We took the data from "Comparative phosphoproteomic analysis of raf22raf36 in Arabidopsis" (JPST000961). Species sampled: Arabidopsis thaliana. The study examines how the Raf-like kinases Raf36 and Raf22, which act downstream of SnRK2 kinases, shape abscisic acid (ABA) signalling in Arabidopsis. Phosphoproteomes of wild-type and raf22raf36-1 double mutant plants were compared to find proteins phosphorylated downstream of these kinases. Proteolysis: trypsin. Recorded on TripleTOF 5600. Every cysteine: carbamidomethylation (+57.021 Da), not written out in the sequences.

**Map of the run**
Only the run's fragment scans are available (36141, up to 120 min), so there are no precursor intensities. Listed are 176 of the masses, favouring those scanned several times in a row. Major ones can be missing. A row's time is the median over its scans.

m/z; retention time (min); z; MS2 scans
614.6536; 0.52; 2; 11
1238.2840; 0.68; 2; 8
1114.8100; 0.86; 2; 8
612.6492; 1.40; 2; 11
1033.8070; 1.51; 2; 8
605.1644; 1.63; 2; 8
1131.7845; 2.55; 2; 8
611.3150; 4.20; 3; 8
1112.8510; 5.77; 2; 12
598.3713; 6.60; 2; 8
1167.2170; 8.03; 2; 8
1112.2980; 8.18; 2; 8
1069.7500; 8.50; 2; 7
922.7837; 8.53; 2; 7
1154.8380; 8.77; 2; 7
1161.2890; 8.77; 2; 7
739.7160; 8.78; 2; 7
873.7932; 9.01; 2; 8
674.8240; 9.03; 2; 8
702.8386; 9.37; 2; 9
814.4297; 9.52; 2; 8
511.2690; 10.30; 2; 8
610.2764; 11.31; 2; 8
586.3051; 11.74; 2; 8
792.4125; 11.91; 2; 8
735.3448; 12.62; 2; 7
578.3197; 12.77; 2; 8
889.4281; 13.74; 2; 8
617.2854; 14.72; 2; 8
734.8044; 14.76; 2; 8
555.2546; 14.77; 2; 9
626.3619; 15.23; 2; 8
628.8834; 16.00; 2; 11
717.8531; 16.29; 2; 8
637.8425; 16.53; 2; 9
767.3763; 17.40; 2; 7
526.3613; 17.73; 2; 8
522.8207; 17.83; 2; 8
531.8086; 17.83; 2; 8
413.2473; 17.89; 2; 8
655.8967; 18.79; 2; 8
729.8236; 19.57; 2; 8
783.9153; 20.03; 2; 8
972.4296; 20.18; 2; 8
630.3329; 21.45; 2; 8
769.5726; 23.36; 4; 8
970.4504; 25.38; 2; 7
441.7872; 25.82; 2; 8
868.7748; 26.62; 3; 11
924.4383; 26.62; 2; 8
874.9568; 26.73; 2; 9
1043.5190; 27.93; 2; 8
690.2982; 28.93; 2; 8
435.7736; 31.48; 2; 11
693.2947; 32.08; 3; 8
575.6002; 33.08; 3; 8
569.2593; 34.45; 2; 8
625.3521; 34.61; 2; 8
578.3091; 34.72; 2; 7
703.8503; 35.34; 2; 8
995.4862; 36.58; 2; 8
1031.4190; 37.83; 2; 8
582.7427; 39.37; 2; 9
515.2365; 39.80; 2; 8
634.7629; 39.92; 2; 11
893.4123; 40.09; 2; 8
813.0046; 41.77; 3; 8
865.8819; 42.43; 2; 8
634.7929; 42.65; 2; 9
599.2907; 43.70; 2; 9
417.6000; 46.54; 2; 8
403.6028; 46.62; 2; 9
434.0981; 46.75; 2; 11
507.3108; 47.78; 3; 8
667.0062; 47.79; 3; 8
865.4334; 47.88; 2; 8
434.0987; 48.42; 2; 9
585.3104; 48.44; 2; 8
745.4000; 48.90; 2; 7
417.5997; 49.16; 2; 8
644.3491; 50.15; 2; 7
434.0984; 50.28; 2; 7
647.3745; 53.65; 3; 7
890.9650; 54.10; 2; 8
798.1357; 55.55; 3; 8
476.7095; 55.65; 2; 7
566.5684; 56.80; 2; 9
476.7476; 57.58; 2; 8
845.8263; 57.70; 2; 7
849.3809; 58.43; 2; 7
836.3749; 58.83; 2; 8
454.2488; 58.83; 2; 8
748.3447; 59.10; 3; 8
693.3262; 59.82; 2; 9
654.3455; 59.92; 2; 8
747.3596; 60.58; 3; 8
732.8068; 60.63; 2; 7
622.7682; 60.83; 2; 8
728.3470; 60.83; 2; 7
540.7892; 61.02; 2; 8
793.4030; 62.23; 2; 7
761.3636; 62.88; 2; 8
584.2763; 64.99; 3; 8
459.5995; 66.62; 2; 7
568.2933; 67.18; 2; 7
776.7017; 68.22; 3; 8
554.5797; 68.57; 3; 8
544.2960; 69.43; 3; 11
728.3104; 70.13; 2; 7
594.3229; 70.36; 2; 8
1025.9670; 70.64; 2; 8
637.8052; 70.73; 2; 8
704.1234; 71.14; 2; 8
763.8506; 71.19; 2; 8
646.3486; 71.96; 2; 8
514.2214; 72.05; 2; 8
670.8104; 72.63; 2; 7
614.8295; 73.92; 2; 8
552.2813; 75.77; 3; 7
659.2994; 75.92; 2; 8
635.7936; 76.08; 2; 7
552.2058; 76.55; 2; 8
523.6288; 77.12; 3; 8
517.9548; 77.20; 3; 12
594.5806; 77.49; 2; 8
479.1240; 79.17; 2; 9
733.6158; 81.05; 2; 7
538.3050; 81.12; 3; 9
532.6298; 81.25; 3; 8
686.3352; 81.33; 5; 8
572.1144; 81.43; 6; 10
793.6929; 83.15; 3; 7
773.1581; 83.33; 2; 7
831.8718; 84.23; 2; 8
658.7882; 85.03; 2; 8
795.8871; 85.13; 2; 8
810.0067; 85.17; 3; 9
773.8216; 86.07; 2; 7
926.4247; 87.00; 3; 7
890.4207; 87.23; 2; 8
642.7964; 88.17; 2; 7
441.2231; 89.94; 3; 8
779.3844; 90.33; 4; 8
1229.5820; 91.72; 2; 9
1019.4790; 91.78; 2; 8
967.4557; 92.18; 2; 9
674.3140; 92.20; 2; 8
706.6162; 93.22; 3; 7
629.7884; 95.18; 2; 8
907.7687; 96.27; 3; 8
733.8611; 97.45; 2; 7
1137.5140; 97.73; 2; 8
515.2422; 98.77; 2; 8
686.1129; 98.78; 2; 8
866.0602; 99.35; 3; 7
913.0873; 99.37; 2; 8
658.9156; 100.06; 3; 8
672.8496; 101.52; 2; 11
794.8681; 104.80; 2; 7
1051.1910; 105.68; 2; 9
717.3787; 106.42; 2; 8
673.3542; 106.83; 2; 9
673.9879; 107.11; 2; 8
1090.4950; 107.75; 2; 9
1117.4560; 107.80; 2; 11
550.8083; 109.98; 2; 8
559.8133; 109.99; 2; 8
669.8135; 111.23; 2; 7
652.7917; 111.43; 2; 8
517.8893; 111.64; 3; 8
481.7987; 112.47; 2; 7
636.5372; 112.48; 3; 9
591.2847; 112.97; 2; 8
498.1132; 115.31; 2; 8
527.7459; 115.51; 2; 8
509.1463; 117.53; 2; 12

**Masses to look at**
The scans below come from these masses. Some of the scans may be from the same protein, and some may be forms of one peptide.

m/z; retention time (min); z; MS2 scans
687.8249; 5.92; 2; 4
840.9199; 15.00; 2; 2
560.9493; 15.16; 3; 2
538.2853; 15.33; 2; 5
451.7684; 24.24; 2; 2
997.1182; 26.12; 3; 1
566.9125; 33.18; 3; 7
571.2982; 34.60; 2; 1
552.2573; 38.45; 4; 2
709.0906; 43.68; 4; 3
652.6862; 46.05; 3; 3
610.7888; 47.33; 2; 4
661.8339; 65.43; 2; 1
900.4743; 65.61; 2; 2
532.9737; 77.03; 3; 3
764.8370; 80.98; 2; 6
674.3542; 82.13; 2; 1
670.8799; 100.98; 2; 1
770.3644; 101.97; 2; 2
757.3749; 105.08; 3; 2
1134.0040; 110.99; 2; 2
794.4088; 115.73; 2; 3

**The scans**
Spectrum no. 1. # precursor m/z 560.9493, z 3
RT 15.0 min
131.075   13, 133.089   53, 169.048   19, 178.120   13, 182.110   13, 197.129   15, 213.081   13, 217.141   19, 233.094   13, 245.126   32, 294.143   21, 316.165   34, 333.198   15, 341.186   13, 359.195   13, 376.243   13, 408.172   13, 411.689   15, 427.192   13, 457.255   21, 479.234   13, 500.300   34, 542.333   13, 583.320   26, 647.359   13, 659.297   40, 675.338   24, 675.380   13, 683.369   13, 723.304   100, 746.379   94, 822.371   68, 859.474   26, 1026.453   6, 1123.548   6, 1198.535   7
Call: PVYPFAAIVGQDEM[Oxidation]K - 0.80
Annotation: y6+ = 723.30; b7+ = 746.38; y7+ = 822.37; y6-CH4SO+ = 659.30; internal PFA = 316.17; b8+ = 859.47; b6+ = 675.34; y2+ = 294.14; b2+ = 197.13; y7++ = 411.69; y3-CH4SO+ = 359.20; internal YPFA = 479.23; a6+ = 647.36

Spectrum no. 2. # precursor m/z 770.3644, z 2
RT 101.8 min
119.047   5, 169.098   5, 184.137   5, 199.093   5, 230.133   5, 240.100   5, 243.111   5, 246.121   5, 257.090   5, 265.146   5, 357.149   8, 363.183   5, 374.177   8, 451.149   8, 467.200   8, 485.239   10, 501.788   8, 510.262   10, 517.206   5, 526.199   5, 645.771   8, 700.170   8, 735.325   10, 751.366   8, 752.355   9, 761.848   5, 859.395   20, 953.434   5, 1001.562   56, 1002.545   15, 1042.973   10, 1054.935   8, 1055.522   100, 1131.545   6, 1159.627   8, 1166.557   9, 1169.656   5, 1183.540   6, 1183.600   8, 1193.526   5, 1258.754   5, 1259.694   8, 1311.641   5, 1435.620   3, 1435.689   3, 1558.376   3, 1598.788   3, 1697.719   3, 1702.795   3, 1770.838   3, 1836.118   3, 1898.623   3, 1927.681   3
Call: NNQQPVWYFTDK - 0.99
Annotation: y8+ = 1055.52; y6+ = 859.40; y4+ = 510.26; y9-NH3+ = 1166.56; b3+ = 357.15; b4-H2O+ = 467.20; y9+ = 1183.60; y3+ = 363.18; prec-NH3++ = 761.85; y10+ = 1311.64

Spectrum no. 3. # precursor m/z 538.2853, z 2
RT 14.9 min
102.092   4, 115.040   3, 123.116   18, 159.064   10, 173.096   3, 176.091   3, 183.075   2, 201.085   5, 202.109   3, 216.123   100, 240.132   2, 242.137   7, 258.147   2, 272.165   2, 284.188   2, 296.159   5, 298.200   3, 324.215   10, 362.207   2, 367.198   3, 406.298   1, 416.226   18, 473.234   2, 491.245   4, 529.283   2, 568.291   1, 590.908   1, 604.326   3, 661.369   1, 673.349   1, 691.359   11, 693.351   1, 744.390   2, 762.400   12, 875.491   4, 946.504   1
Call: EALASLESQK - 0.99
Annotation: y7+ = 762.40; y6+ = 691.36; b3-H2O+ = 296.16; b2+ = 201.09; y4+ = 491.25; y8+ = 875.49; y5+ = 604.33; a2+ = 173.10; b4-H2O+ = 367.20; y3+ = 362.21; b2-H2O+ = 183.08; y2-NH3+ = 258.15; y4-H2O+ = 473.23; prec-H2O++ = 529.28; y7-H2O+ = 744.39; y6-H2O+ = 673.35; y9+ = 946.50

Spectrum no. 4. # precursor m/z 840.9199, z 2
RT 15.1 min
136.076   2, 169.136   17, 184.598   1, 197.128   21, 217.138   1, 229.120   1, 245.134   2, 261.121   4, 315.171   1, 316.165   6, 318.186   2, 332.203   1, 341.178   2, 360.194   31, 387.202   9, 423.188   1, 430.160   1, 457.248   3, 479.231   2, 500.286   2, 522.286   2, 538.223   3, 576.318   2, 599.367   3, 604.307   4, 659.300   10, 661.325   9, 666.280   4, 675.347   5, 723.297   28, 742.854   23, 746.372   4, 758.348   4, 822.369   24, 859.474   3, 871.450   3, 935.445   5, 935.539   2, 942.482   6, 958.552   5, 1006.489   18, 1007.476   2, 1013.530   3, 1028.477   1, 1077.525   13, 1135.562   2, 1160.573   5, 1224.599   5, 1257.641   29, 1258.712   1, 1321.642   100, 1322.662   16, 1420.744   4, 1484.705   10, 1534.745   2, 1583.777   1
Call: PVYPFAAIVGQDEM[Oxidation]K - 0.99
Annotation: y12+ = 1321.64; b3+ = 360.19; y12-CH4SO+ = 1257.64; y6+ = 723.30; y7+ = 822.37; y13++ = 742.85; b2+ = 197.13; y9+ = 1006.49; a2+ = 169.14; y10+ = 1077.53; y6-CH4SO+ = 659.30; y13+ = 1484.71; internal PFAA = 387.20; y12++ = 661.33; internal PFA = 316.17; y8+ = 935.45; y11+ = 1224.60; b6+ = 675.35; b9+ = 958.55; y5+ = 666.28; b7+ = 746.37; b5+ = 604.31; b4+ = 457.25; y8-CH4SO+ = 871.45; y4+ = 538.22; b8+ = 859.47; y10-CH4SO+ = 1013.53; internal YPFA = 479.23; internal PFAAI = 500.29; imm. Y = 136.08; a5+ = 576.32; b14+ = 1534.75; a3+ = 332.20; y3+ = 423.19; y14+ = 1583.78

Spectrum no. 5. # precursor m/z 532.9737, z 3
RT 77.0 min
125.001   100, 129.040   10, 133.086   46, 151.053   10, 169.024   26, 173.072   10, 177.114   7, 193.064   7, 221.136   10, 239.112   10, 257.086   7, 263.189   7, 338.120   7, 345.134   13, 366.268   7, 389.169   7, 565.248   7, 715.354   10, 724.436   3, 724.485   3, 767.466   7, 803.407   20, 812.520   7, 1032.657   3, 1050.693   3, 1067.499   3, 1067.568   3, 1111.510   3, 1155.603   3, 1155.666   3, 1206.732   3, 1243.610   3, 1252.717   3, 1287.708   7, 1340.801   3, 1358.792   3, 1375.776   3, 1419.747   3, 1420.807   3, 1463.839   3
Call: unknown

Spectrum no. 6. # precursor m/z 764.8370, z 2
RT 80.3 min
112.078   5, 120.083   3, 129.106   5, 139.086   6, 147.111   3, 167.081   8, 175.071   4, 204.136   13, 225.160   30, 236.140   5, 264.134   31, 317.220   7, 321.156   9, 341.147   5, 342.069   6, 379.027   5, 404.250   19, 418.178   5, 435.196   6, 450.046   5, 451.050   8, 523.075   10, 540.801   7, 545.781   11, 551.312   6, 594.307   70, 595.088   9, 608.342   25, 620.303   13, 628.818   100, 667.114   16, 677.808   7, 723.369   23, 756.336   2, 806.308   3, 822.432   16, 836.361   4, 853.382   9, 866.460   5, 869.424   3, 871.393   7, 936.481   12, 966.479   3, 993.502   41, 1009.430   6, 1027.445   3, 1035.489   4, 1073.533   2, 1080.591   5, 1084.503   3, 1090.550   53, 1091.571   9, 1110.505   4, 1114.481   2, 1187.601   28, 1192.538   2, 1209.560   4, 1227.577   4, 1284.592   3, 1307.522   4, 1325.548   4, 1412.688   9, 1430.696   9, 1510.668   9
Call: SSS[Phospho]PPGNVDGFSIGK - 0.99
Annotation: y13-H3PO4++ = 628.82; y12++ = 594.31; y11+ = 1090.55; y10+ = 993.50; y12+ = 1187.60; y6+ = 608.34; y7+ = 723.37; y4+ = 404.25; y8+ = 822.43; y2+ = 204.14; y9+ = 936.48; y11++ = 545.78; y3+ = 317.22; y13++ = 677.81; b3+ = 342.07; y5+ = 551.31; b4-H3PO4+ = 341.15; b2+ = 175.07; b13+ = 1325.55; b13-H3PO4+ = 1227.58; b13-H2O+ = 1307.52; y1+ = 147.11; imm. F = 120.08; b8+ = 806.31; b11-H3PO4+ = 1027.45; b14-H3PO4+ = 1284.59; prec-NH3++ = 756.34; y11-NH3+ = 1073.53; b12-H3PO4+ = 1114.48

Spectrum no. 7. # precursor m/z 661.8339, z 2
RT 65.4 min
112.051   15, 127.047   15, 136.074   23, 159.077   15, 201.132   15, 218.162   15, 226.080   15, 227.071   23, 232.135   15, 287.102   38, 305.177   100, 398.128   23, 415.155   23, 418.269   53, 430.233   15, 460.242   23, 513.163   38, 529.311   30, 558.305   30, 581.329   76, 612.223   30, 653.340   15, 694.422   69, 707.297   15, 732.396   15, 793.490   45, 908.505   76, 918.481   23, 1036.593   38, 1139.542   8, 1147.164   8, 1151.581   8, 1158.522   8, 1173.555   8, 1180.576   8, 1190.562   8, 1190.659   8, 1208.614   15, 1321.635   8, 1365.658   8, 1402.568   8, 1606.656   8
Call: NGN[Deamidated]QDVIYLSAK - 0.45; else NGN[Deamidated]QDVLYLSAK - 0.45
Annotation, taking the likeliest candidate: y3+ = 305.18; y5+ = 581.33; y8+ = 908.51; y6+ = 694.42; y4+ = 418.27; y7+ = 793.49; b5-NH3+ = 513.16; b3+ = 287.10; b6-NH3+ = 612.22; imm. Y = 136.07; b4-NH3+ = 398.13; b4+ = 415.16; internal SA = 159.08; y11+ = 1208.61; y10+ = 1151.58; b11-H2O+ = 1158.52

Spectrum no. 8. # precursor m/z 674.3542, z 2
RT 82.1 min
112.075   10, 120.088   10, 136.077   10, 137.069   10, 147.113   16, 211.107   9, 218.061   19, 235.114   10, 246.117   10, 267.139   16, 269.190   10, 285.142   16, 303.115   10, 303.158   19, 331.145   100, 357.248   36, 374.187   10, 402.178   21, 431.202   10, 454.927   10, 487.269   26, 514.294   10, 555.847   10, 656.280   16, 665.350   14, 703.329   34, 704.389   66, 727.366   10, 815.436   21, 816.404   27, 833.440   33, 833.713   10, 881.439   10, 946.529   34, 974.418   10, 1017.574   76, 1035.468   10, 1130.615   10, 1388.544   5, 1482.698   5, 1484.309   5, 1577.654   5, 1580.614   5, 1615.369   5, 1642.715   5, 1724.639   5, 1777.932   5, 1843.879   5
Call: CGIAIEPSYPIK - 0.99
Annotation: b3+ = 331.15; y9+ = 1017.57; y6+ = 704.39; y3+ = 357.25; y8+ = 946.53; y7+ = 833.44; y7-NH3+ = 816.40; b4+ = 402.18; y7-H2O+ = 815.44; b2+ = 218.06; y1+ = 147.11; prec-H2O++ = 665.35; imm. Y = 136.08; a4+ = 374.19

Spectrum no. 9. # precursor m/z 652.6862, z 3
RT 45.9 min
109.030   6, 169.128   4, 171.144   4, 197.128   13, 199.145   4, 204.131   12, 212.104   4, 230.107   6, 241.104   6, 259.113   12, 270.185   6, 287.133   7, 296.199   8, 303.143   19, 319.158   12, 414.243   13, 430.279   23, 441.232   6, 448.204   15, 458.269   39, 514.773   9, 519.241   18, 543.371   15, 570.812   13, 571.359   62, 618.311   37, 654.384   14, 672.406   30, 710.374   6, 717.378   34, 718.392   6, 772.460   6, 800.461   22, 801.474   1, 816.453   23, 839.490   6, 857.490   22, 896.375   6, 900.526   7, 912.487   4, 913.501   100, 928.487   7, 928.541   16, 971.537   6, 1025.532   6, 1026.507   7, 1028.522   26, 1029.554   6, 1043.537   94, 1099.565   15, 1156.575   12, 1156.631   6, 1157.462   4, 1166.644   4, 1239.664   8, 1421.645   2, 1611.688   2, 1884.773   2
Call: RTTVITQGADPVVVAEDGK - 0.99
Annotation: y9+ = 913.50; b10+ = 1043.54; b5+ = 571.36; b4+ = 458.27; y6+ = 618.31; y7+ = 717.38; b6+ = 672.41; y10+ = 1028.52; a4+ = 430.28; y8+ = 816.45; b8+ = 857.49; b7+ = 800.46; y5+ = 519.24; y11+ = 1099.57; y4+ = 448.20; b6-H2O+ = 654.38; internal PV = 197.13; b11++ = 570.81; y12+ = 1156.58; y2+ = 204.13; y3+ = 319.16; y10++ = 514.77; internal PVV = 296.20; b12+ = 1239.66; internal TQG = 287.13; b10-NH3+ = 1026.51; b10-H2O+ = 1025.53; internal VV = 199.15

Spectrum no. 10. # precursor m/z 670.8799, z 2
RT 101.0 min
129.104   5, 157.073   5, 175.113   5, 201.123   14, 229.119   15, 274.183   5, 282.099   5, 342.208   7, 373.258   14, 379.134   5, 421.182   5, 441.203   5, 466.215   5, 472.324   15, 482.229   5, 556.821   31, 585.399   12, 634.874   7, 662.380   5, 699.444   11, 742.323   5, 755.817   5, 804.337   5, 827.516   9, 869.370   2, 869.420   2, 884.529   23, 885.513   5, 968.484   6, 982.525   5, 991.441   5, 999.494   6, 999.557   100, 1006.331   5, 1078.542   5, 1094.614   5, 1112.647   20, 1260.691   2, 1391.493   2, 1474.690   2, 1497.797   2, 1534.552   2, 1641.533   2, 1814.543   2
Call: unidentified

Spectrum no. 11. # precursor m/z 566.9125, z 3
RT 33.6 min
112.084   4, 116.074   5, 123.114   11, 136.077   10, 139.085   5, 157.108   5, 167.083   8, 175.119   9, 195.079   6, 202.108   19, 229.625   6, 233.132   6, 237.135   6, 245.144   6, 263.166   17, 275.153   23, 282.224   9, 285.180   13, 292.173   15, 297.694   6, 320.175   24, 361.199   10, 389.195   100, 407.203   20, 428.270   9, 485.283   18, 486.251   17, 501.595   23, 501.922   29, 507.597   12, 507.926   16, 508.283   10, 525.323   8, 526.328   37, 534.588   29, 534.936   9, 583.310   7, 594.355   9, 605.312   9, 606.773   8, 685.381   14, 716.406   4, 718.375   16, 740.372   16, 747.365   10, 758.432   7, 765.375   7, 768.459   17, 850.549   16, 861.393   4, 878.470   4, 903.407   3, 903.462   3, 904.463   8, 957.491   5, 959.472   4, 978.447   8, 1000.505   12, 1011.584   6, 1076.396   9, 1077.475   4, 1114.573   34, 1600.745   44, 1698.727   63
Call: RYS[Phospho]PPYYS[Phospho]PPRR - 0.90
Annotation: b3-H3PO4+ = 389.20; y9-H3PO4+ = 1114.57; b2+ = 320.18; b4-H3PO4+ = 486.25; y4++ = 263.17; a2+ = 292.17; imm. Y = 136.08; y1+ = 175.12; y3+ = 428.27; y5-H3PO4+ = 594.36; y9++ = 606.77; y4+ = 525.32; y1-H2O+ = 157.11

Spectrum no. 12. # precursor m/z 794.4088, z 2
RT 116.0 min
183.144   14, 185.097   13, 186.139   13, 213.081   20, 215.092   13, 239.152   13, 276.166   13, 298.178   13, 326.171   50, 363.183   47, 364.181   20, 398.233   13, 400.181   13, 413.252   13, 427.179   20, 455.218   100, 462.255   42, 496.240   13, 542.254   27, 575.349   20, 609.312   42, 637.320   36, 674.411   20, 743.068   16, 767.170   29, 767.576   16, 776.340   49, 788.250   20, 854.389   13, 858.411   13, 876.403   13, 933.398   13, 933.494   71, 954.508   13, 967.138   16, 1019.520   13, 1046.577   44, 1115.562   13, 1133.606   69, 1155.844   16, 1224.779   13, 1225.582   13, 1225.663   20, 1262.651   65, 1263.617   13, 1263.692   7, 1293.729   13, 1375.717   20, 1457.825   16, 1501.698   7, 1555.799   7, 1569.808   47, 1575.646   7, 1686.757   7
Call: DPLESIDSGVLVSEK - 0.99
Annotation: b4+ = 455.22; y9+ = 933.49; y11+ = 1133.61; y12+ = 1262.65; b3+ = 326.17; y3+ = 363.18; y10+ = 1046.58; y4+ = 462.26; b6-H2O+ = 637.32; b5+ = 542.25; y5+ = 575.35; y6+ = 674.41; y13+ = 1375.72; a3+ = 298.18

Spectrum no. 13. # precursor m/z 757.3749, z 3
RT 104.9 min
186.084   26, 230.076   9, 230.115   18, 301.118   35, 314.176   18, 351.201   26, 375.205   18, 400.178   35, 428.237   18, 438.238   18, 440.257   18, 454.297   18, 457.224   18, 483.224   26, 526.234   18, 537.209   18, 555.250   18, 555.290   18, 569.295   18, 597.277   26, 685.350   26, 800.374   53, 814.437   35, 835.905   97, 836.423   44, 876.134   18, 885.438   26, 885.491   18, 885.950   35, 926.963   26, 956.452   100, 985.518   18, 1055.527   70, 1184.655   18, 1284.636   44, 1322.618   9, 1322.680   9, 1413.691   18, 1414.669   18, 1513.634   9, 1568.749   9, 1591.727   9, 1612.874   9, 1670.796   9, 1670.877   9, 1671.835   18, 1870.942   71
Call: GGADVTVASVETQVGVDACHGIK - 0.99
Annotation: y9+ = 956.45; y16++ = 835.91; y18+ = 1870.94; y10+ = 1055.53; y7+ = 800.37; y12+ = 1284.64; b4+ = 301.12; b5+ = 400.18; b3+ = 186.08; b6-H2O+ = 483.22; y5-NH3+ = 597.28; y6+ = 685.35; y17++ = 885.44; y18-H2O++ = 926.96; internal TQ = 230.12; y19++ = 985.52; y13+ = 1413.69; b17-NH3+ = 1568.75; y16+ = 1670.80

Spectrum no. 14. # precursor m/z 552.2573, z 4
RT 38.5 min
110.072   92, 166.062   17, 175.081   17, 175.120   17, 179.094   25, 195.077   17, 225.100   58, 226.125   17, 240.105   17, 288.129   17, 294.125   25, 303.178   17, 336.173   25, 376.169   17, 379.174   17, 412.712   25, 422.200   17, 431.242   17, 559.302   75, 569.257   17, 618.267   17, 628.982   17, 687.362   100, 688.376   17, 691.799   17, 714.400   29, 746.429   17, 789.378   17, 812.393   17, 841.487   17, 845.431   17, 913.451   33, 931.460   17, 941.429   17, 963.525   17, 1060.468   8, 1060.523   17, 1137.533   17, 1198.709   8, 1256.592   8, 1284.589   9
Call: SHS[Phospho]SAGFRPLDFHQQQQR - 0.50; else SHSS[Phospho]AGFRPLDFHQQQQR - 0.35
Annotation, taking the likeliest candidate: y5+ = 687.36; imm. H = 110.07; y4+ = 559.30; b2+ = 225.10; b3-H3PO4+ = 294.13; y6++ = 412.71; y1+ = 175.12; y2+ = 303.18; y3+ = 431.24; b11++ = 618.27; b12++ = 691.80; b8-H3PO4+ = 812.39; b11-H3PO4+ = 1137.53; b12-H3PO4+ = 1284.59

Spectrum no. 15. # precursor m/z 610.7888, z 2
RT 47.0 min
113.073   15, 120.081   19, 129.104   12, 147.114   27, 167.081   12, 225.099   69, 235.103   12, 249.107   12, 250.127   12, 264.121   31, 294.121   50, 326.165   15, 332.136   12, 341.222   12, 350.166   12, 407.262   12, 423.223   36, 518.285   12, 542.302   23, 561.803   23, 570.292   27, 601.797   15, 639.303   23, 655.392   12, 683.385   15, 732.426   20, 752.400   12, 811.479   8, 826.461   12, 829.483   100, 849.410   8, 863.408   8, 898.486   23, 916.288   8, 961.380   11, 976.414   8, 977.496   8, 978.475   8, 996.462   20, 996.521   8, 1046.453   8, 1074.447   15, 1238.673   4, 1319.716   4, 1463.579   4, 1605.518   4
Call: SHS[Phospho]PPVEFIK - 0.99
Annotation: y7+ = 829.48; b2+ = 225.10; b3-H3PO4+ = 294.12; internal PPVE = 423.22; y1+ = 147.11; internal PPVEF = 570.29; prec-H3PO4++ = 561.80; y8-H3PO4+ = 898.49; y8+ = 996.46; y6+ = 732.43; imm. F = 120.08; b9+ = 1074.45; y3+ = 407.26; y9-H3PO4++ = 518.29; b8+ = 961.38; y7-H2O+ = 811.48; b8-H3PO4+ = 863.41; y8-H2O+ = 978.48

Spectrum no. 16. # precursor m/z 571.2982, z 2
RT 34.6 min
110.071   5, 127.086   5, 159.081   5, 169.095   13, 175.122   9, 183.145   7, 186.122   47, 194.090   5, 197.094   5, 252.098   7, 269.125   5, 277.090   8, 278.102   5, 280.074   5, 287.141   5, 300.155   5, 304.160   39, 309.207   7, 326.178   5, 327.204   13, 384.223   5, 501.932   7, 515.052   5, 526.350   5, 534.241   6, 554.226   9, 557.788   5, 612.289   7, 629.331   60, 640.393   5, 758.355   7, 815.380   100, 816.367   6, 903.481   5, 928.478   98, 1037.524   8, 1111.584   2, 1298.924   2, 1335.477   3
Call: NVLGEPIDER - 0.99
Annotation: y7+ = 815.38; y8+ = 928.48; y5+ = 629.33; a2+ = 186.12; y2+ = 304.16; b3+ = 327.20; y1+ = 175.12; y5-NH3+ = 612.29; y6+ = 758.36; b2-NH3+ = 197.09; internal LGE = 300.16; b4+ = 384.22

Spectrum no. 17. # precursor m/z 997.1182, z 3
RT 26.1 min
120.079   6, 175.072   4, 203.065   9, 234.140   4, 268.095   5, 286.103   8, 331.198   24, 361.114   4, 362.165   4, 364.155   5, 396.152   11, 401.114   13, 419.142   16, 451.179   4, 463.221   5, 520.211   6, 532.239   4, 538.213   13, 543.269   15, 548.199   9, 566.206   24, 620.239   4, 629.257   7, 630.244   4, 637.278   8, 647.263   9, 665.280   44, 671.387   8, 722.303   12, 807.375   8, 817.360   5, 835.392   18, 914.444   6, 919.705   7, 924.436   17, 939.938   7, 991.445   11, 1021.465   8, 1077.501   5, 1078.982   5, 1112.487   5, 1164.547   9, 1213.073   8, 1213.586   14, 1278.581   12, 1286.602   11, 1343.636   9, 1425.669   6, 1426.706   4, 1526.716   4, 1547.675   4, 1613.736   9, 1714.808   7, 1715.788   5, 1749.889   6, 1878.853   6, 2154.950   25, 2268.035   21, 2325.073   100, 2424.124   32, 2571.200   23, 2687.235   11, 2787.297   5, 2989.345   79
Call: DSTDFVGLNYYTSTFSNYNEKPDPSK - 0.98
Annotation: y20+ = 2325.07; prec+ = 2989.35; b6+ = 665.28; y21+ = 2424.12; y18+ = 2154.95; b5+ = 566.21; y3+ = 331.20; y22+ = 2571.20; y19+ = 2268.04; b8+ = 835.39; b4+ = 419.14; y5+ = 543.27; a5+ = 538.21; y11+ = 1278.58; b7+ = 722.30; prec-NH3+++ = 991.45; y23++ = 1343.64; b5-H2O+ = 548.20; b2+ = 203.07; y14+ = 1613.74; b6-H2O+ = 647.26; y14++ = 807.38; b3-H2O+ = 286.10; a6+ = 637.28; y15+ = 1714.81; y8+ = 914.44; y12+ = 1425.67; imm. F = 120.08; y9+ = 1077.50; internal TDFV = 463.22; b8-H2O+ = 817.36; b10+ = 1112.49; y24+ = 2787.30; y13+ = 1526.72; internal STDF = 451.18; b14-NH3+ = 1547.68; a2+ = 175.07

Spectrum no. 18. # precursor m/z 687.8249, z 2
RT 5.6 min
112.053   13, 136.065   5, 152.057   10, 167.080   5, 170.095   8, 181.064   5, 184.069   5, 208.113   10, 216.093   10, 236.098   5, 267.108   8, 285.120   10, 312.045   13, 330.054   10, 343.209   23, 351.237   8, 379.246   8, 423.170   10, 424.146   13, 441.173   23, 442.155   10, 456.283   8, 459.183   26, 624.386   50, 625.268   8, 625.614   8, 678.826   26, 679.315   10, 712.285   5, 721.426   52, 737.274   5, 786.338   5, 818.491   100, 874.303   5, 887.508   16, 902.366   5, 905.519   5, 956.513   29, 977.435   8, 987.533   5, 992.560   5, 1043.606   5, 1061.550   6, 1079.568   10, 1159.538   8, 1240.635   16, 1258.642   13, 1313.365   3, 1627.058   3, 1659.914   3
Call: QSS[Phospho]SSPPPALAPR - 0.60; else QS[Phospho]SSSPPPALAPR - 0.25; else QSSSS[Phospho]PPPALAPR - 0.05
Annotation, taking the likeliest candidate: y8+ = 818.49; y7+ = 721.43; y6+ = 624.39; b5-H3PO4+ = 459.18; prec-H2O++ = 678.83; y3+ = 343.21; y9-H2O+ = 887.51; prec-NH3++ = 679.32; b3-H3PO4+ = 285.12; y11+ = 1159.54; y9+ = 905.52; y10+ = 992.56

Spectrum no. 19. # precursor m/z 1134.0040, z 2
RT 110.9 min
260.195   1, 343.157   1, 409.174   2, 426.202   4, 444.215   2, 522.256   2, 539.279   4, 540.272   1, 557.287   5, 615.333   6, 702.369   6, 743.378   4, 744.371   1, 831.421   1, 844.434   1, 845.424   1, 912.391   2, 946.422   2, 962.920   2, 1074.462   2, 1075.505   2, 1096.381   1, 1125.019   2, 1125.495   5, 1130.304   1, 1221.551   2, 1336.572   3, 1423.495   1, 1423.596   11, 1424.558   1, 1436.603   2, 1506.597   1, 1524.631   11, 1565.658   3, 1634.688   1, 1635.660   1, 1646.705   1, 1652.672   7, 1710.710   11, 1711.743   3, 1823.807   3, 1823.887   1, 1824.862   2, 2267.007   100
Call: DNLTLWTSDM[Oxidation]QDESPEEIK - 0.99
Annotation: prec+ = 2267.01; y12+ = 1423.60; y14+ = 1710.71; y13+ = 1524.63; b14+ = 1652.67; y6+ = 702.37; y5+ = 615.33; b5+ = 557.29; prec-NH3++ = 1125.50; b5-H2O+ = 539.28; b4-H2O+ = 426.20; b6+ = 743.38; y11+ = 1336.57; b13+ = 1565.66; y15+ = 1823.81; prec-H2O++ = 1125.02; y8+ = 946.42; y16++ = 962.92; b12+ = 1436.60; b4+ = 444.22; y10+ = 1221.55; y15++ = 912.39; y2+ = 260.20; b3+ = 343.16; b5-NH3+ = 540.27; y7+ = 831.42; b7+ = 844.43; b14-H2O+ = 1634.69; b14-NH3+ = 1635.66; y13-H2O+ = 1506.60

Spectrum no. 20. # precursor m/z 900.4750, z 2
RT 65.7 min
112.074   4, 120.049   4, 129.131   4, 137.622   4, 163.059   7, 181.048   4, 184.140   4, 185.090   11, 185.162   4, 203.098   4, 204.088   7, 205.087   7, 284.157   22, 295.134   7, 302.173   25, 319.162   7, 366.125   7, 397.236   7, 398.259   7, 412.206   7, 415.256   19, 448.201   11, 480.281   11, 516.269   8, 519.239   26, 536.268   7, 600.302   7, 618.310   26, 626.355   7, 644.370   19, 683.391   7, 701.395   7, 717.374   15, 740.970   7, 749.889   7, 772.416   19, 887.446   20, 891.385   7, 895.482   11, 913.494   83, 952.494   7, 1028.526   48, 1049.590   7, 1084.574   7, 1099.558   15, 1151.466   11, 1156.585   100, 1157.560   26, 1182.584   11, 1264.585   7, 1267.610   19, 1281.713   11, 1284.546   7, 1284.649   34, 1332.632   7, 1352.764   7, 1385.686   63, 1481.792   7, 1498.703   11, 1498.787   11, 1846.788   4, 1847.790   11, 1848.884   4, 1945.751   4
Compared with scan 9, the neutral mass is about 156.10 Da lighter. Recurring here: scan 9's y4+, y5+, y6+, y7+, y9+, y10+, y11+ and y12+. Shifted by that mass: that scan's b4+ to 302.17 (b3+ here), b5+ to 415.26 (b4+ here), b7+ to 644.37 (b6+ here), b8+ to 701.40 (b7+ here), b10+ to 887.45 (b9+ here).
Call: TTVITQGADPVVVAEDGK - 0.99
Annotation: y12+ = 1156.59; y9+ = 913.49; y14+ = 1385.69; y10+ = 1028.53; y13+ = 1284.65; y5+ = 519.24; y6+ = 618.31; b3+ = 302.17; b3-H2O+ = 284.16; b9+ = 887.45; b4+ = 415.26; b6+ = 644.37; b8+ = 772.42; y13-NH3+ = 1267.61; y7+ = 717.37; y11+ = 1099.56; b2-H2O+ = 185.09; y4+ = 448.20; y9-H2O+ = 895.48; b13+ = 1281.71; y15+ = 1498.79; y3+ = 319.16; y6-H2O+ = 600.30; b6-H2O+ = 626.36; b7+ = 701.40; y15++ = 749.89; b14+ = 1352.76; b15+ = 1481.79

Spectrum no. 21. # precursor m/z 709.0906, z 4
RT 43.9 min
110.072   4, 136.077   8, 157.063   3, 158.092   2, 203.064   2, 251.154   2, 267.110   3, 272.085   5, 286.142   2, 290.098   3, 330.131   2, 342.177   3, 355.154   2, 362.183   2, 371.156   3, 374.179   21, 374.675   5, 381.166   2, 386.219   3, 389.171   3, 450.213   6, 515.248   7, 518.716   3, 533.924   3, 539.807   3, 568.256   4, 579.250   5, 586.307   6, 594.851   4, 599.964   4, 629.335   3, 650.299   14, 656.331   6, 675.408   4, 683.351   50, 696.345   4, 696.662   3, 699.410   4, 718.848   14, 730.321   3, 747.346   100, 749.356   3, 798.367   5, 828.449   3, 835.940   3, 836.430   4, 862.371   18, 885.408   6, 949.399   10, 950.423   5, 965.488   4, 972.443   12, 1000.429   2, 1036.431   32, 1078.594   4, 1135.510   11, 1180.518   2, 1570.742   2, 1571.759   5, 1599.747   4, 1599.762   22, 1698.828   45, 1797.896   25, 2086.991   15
Call: KKEEAIEHLGADDYVVSSDPAEM[Oxidation]QR - 0.99
Annotation: y6+ = 747.35; y6-CH4SO+ = 683.35; b15+ = 1698.83; y9+ = 1036.43; b16+ = 1797.90; b14+ = 1599.76; y6++ = 374.18; y7+ = 862.37; b19+ = 2086.99; b13++ = 718.85; y5+ = 650.30; y9-CH4SO+ = 972.44; y10+ = 1135.51; y8+ = 949.40; imm. Y = 136.08; y3+ = 450.21; y8-CH4SO+ = 885.41; a14+ = 1571.76; internal SSD-H2O = 272.09; y4+ = 579.25; y7-CH4SO+ = 798.37; y10++ = 568.26; b19+++ = 696.35; b8+ = 965.49; imm. H = 110.07; b16+++ = 599.96; b9+ = 1078.59; b6+ = 699.41; internal SDPA = 371.16; internal SSD = 290.10; y6-CH4SO++ = 342.18; b9++ = 539.81; b7+ = 828.45; internal EH = 267.11; y6-NH3+ = 730.32; b14+++ = 533.92; y9++ = 518.72; y1-NH3+ = 158.09; internal SD = 203.06; internal EEA = 330.13

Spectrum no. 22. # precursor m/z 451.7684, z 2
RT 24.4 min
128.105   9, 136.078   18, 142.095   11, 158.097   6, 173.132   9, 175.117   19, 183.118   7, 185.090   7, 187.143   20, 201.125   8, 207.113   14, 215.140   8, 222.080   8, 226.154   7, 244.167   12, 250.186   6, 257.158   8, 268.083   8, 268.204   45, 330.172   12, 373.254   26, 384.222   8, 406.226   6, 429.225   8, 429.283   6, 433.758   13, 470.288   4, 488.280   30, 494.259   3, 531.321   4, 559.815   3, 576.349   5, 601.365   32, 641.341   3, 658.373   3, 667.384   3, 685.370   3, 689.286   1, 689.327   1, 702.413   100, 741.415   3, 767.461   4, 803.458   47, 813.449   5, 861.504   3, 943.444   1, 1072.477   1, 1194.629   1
Call: VTTLDVVR - 0.99
Annotation: y6+ = 702.41; y7+ = 803.46; y5+ = 601.37; y4+ = 488.28; y3+ = 373.25; internal TL-CO = 187.14; y1+ = 175.12; b2+ = 201.13; internal TL = 215.14; y2-NH3+ = 257.16

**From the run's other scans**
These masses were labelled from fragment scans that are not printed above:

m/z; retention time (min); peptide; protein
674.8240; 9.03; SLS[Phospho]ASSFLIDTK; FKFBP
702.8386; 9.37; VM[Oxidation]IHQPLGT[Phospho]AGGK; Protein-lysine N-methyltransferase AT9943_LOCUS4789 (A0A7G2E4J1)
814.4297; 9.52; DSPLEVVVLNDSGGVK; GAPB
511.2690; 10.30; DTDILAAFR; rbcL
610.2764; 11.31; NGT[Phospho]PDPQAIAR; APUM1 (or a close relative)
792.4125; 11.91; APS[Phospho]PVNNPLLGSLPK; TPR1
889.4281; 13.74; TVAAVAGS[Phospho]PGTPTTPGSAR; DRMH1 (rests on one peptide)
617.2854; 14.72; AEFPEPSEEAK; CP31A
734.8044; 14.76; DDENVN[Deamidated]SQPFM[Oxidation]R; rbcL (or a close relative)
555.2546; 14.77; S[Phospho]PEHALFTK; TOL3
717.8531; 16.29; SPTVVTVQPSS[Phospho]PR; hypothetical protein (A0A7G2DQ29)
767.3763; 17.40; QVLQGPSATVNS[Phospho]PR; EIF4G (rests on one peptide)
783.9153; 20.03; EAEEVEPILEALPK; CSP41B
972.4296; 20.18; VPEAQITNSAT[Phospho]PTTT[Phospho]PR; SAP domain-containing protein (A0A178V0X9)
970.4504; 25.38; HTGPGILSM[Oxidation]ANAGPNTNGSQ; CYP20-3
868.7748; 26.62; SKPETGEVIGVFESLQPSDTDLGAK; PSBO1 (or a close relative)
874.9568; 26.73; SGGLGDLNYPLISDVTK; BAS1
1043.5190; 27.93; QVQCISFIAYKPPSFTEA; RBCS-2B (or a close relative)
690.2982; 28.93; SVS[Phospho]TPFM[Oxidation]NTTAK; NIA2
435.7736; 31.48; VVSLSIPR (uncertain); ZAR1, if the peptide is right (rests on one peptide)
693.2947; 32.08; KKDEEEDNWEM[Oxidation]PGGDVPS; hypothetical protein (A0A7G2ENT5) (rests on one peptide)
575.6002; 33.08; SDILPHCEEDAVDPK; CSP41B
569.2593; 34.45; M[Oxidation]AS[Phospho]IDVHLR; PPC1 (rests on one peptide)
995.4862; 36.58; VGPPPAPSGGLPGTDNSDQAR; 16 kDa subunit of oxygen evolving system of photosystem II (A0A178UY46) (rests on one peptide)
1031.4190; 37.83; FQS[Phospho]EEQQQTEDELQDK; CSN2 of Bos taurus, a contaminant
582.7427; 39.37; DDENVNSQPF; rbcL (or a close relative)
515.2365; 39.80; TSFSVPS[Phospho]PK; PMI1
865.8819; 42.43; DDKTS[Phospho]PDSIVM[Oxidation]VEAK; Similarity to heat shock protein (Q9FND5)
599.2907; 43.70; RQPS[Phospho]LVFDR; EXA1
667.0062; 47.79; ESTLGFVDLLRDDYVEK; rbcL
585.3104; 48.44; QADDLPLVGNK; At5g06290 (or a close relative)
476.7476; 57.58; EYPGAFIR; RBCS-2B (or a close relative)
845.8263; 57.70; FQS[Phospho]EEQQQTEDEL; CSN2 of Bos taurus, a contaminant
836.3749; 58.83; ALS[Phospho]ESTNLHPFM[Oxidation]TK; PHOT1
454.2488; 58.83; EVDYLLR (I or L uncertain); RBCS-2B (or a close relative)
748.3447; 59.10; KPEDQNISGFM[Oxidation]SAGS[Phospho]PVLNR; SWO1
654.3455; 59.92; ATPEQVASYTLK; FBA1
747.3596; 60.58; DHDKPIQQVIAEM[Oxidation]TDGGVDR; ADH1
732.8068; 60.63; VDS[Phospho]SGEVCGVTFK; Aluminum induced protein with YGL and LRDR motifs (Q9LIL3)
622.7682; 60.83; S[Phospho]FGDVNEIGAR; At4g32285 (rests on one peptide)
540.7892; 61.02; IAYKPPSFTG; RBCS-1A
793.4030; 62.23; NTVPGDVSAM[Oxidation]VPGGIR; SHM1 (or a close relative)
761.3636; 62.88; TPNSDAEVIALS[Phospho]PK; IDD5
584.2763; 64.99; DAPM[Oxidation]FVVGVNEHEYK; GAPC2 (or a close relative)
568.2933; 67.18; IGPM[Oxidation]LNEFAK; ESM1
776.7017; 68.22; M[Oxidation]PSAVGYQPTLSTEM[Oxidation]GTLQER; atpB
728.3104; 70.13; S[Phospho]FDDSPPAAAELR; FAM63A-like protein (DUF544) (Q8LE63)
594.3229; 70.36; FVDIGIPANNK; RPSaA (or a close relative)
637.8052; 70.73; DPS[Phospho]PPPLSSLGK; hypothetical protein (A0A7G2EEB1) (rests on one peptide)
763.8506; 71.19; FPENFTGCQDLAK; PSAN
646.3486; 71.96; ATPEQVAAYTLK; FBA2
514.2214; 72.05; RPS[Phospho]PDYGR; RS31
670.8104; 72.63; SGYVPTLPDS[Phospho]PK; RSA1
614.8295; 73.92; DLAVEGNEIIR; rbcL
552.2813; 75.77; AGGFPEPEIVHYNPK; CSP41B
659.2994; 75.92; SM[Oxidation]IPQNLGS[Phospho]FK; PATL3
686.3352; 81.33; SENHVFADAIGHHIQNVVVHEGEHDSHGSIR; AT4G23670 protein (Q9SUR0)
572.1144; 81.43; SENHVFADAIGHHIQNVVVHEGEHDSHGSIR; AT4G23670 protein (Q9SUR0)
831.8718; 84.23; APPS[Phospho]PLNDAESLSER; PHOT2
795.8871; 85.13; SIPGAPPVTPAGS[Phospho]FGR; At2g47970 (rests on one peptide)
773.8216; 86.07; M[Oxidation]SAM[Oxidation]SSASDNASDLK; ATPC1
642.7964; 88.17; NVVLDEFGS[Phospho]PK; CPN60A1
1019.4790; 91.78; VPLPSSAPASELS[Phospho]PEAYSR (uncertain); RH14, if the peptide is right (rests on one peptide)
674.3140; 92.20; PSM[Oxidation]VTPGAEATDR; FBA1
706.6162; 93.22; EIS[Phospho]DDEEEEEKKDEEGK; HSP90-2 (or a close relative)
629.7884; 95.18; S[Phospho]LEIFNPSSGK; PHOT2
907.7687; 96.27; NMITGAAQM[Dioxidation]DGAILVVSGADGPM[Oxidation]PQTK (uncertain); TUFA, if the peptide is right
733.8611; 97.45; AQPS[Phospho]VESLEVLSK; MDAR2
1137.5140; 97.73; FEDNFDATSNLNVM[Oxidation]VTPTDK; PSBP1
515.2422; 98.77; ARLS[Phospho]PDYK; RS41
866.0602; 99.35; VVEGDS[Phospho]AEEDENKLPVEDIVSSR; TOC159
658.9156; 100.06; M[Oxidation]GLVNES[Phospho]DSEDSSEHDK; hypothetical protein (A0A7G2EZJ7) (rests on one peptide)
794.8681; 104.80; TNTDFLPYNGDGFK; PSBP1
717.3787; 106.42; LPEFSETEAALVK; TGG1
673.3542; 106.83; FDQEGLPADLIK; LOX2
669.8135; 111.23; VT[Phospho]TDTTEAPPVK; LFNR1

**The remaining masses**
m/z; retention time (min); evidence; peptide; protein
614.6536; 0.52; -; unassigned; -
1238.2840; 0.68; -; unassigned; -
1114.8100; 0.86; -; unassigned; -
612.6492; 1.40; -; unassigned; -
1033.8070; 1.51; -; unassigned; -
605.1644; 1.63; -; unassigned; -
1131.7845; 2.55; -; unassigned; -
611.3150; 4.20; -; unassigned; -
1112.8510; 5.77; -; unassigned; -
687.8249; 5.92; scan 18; QSS[Phospho]SSPPPALAPR (site uncertain); IQD2
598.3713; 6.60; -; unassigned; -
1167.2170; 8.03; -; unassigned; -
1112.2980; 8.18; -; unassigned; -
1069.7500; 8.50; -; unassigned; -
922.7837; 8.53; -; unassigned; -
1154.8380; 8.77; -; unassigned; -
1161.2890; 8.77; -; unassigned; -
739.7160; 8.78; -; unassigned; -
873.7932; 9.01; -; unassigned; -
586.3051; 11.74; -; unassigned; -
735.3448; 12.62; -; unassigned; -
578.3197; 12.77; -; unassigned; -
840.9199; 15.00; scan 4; PVYPFAAIVGQDEM[Oxidation]K; CHLI1 (or a close relative)
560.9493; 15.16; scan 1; PVYPFAAIVGQDEM[Oxidation]K (uncertain); CHLI1 (or a close relative), if the peptide is right
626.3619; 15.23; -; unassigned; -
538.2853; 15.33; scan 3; EALASLESQK; PDE334
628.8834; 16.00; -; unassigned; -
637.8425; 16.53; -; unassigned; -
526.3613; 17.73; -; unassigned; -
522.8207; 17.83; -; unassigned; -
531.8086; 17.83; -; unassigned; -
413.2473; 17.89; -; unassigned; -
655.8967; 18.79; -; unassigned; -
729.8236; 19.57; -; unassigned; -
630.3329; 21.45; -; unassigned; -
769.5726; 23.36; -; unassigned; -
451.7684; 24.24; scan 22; VTTLDVVR; At1g53240 (or a close relative)
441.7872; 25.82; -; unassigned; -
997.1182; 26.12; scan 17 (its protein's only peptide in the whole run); DSTDFVGLNYYTSTFSNYNEKPDPSK; BGLU21 (rests on one peptide)
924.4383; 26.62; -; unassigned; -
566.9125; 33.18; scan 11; RYS[Phospho]PPYYS[Phospho]PPRR; SCL30
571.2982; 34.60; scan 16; NVLGEPIDER; At5g08670 (or a close relative)
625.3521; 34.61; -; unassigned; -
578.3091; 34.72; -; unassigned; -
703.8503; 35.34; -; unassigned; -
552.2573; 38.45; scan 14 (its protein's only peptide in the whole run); SHS[Phospho]SAGFRPLDFHQQQQR (site uncertain); GYF domain-containing protein (F4HSW8) (rests on one peptide)
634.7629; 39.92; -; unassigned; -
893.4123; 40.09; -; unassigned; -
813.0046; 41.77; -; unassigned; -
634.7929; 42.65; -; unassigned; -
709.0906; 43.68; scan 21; KKEEAIEHLGADDYVVSSDPAEM[Oxidation]QR; CAD4
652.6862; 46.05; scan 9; RTTVITQGADPVVVAEDGK; ADK2 (or a close relative)
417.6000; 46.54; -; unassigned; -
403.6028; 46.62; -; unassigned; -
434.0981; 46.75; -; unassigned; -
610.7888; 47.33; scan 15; SHS[Phospho]PPVEFIK; ATG1B
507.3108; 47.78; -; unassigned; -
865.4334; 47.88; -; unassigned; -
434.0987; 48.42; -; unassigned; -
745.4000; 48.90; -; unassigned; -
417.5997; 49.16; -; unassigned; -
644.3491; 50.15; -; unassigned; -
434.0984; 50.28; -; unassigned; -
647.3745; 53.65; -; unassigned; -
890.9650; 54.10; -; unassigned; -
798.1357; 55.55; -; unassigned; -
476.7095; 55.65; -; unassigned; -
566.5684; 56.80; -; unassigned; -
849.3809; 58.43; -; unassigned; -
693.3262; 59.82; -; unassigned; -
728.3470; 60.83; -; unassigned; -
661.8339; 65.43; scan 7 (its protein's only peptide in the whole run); NGN[Deamidated]QDVIYLSAK (I or L uncertain); BETAB-AD (or a close relative) (rests on one peptide)
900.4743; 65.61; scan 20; TTVITQGADPVVVAEDGK; ADK2 (or a close relative)
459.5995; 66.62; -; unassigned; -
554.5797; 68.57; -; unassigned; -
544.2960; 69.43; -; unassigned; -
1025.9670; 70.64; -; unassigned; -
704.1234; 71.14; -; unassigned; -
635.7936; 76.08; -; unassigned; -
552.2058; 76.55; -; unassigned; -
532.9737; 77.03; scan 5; unassigned; -
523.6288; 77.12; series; probably a PEG-type polymer or detergent, one of a series with steps of C2H4O; -
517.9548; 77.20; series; probably a PEG-type polymer or detergent, one of a series with steps of C2H4O; -
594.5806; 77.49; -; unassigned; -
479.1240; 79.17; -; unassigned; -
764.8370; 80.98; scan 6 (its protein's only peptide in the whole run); SSS[Phospho]PPGNVDGFSIGK; DRT111 (rests on one peptide)
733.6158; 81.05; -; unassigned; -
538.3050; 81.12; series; probably a PEG-type polymer or detergent, one of a series with steps of C2H4O; -
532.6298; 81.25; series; probably a PEG-type polymer or detergent, one of a series with steps of C2H4O; -
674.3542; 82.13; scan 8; CGIAIEPSYPIK; RD21A
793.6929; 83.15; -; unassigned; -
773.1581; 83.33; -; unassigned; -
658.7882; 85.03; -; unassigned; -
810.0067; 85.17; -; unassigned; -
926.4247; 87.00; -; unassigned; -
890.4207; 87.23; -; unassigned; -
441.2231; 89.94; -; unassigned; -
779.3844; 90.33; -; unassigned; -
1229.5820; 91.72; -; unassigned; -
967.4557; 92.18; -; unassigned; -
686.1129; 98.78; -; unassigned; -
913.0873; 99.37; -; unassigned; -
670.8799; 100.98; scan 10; unassigned; -
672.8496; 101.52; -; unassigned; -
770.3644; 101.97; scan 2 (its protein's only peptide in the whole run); NNQQPVWYFTDK; BETAB-AD (rests on one peptide)
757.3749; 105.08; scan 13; GGADVTVASVETQVGVDACHGIK; DJ1A
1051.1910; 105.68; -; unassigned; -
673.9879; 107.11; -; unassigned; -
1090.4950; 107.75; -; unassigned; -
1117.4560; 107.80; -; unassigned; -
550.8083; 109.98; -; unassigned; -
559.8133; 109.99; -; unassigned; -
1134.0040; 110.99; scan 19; DNLTLWTSDM[Oxidation]QDESPEEIK; GRF4
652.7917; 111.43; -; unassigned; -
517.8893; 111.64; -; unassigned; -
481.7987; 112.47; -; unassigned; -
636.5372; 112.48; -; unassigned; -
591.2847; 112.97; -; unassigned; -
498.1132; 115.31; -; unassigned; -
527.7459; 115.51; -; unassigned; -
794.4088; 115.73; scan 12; DPLESIDSGVLVSEK; CHLI1
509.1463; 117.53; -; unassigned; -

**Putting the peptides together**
- Scans 2 and 7: 2 peptides of Beta-adaptin-like protein B (BETAB-AD, Q9SUS3). These scans cover residues 764-775 and 838-849 of its 894 residues. 1 of the peptides could also come from a close relative.
- Scans 4 and 12: 2 peptides of Magnesium-chelatase subunit ChlI-1, chloroplastic (CHLI1, P16127). These scans cover residues 86-100 and 404-418 of its 424 residues. 1 of the peptides could also come from a close relative. Scan 1 may belong here too.
- Scans 9 and 20: 2 peptides of Adenosine kinase 2 (ADK2, Q9LZG0). These scans cover residues 260-278 of its 345 residues. Each could also come from a close relative.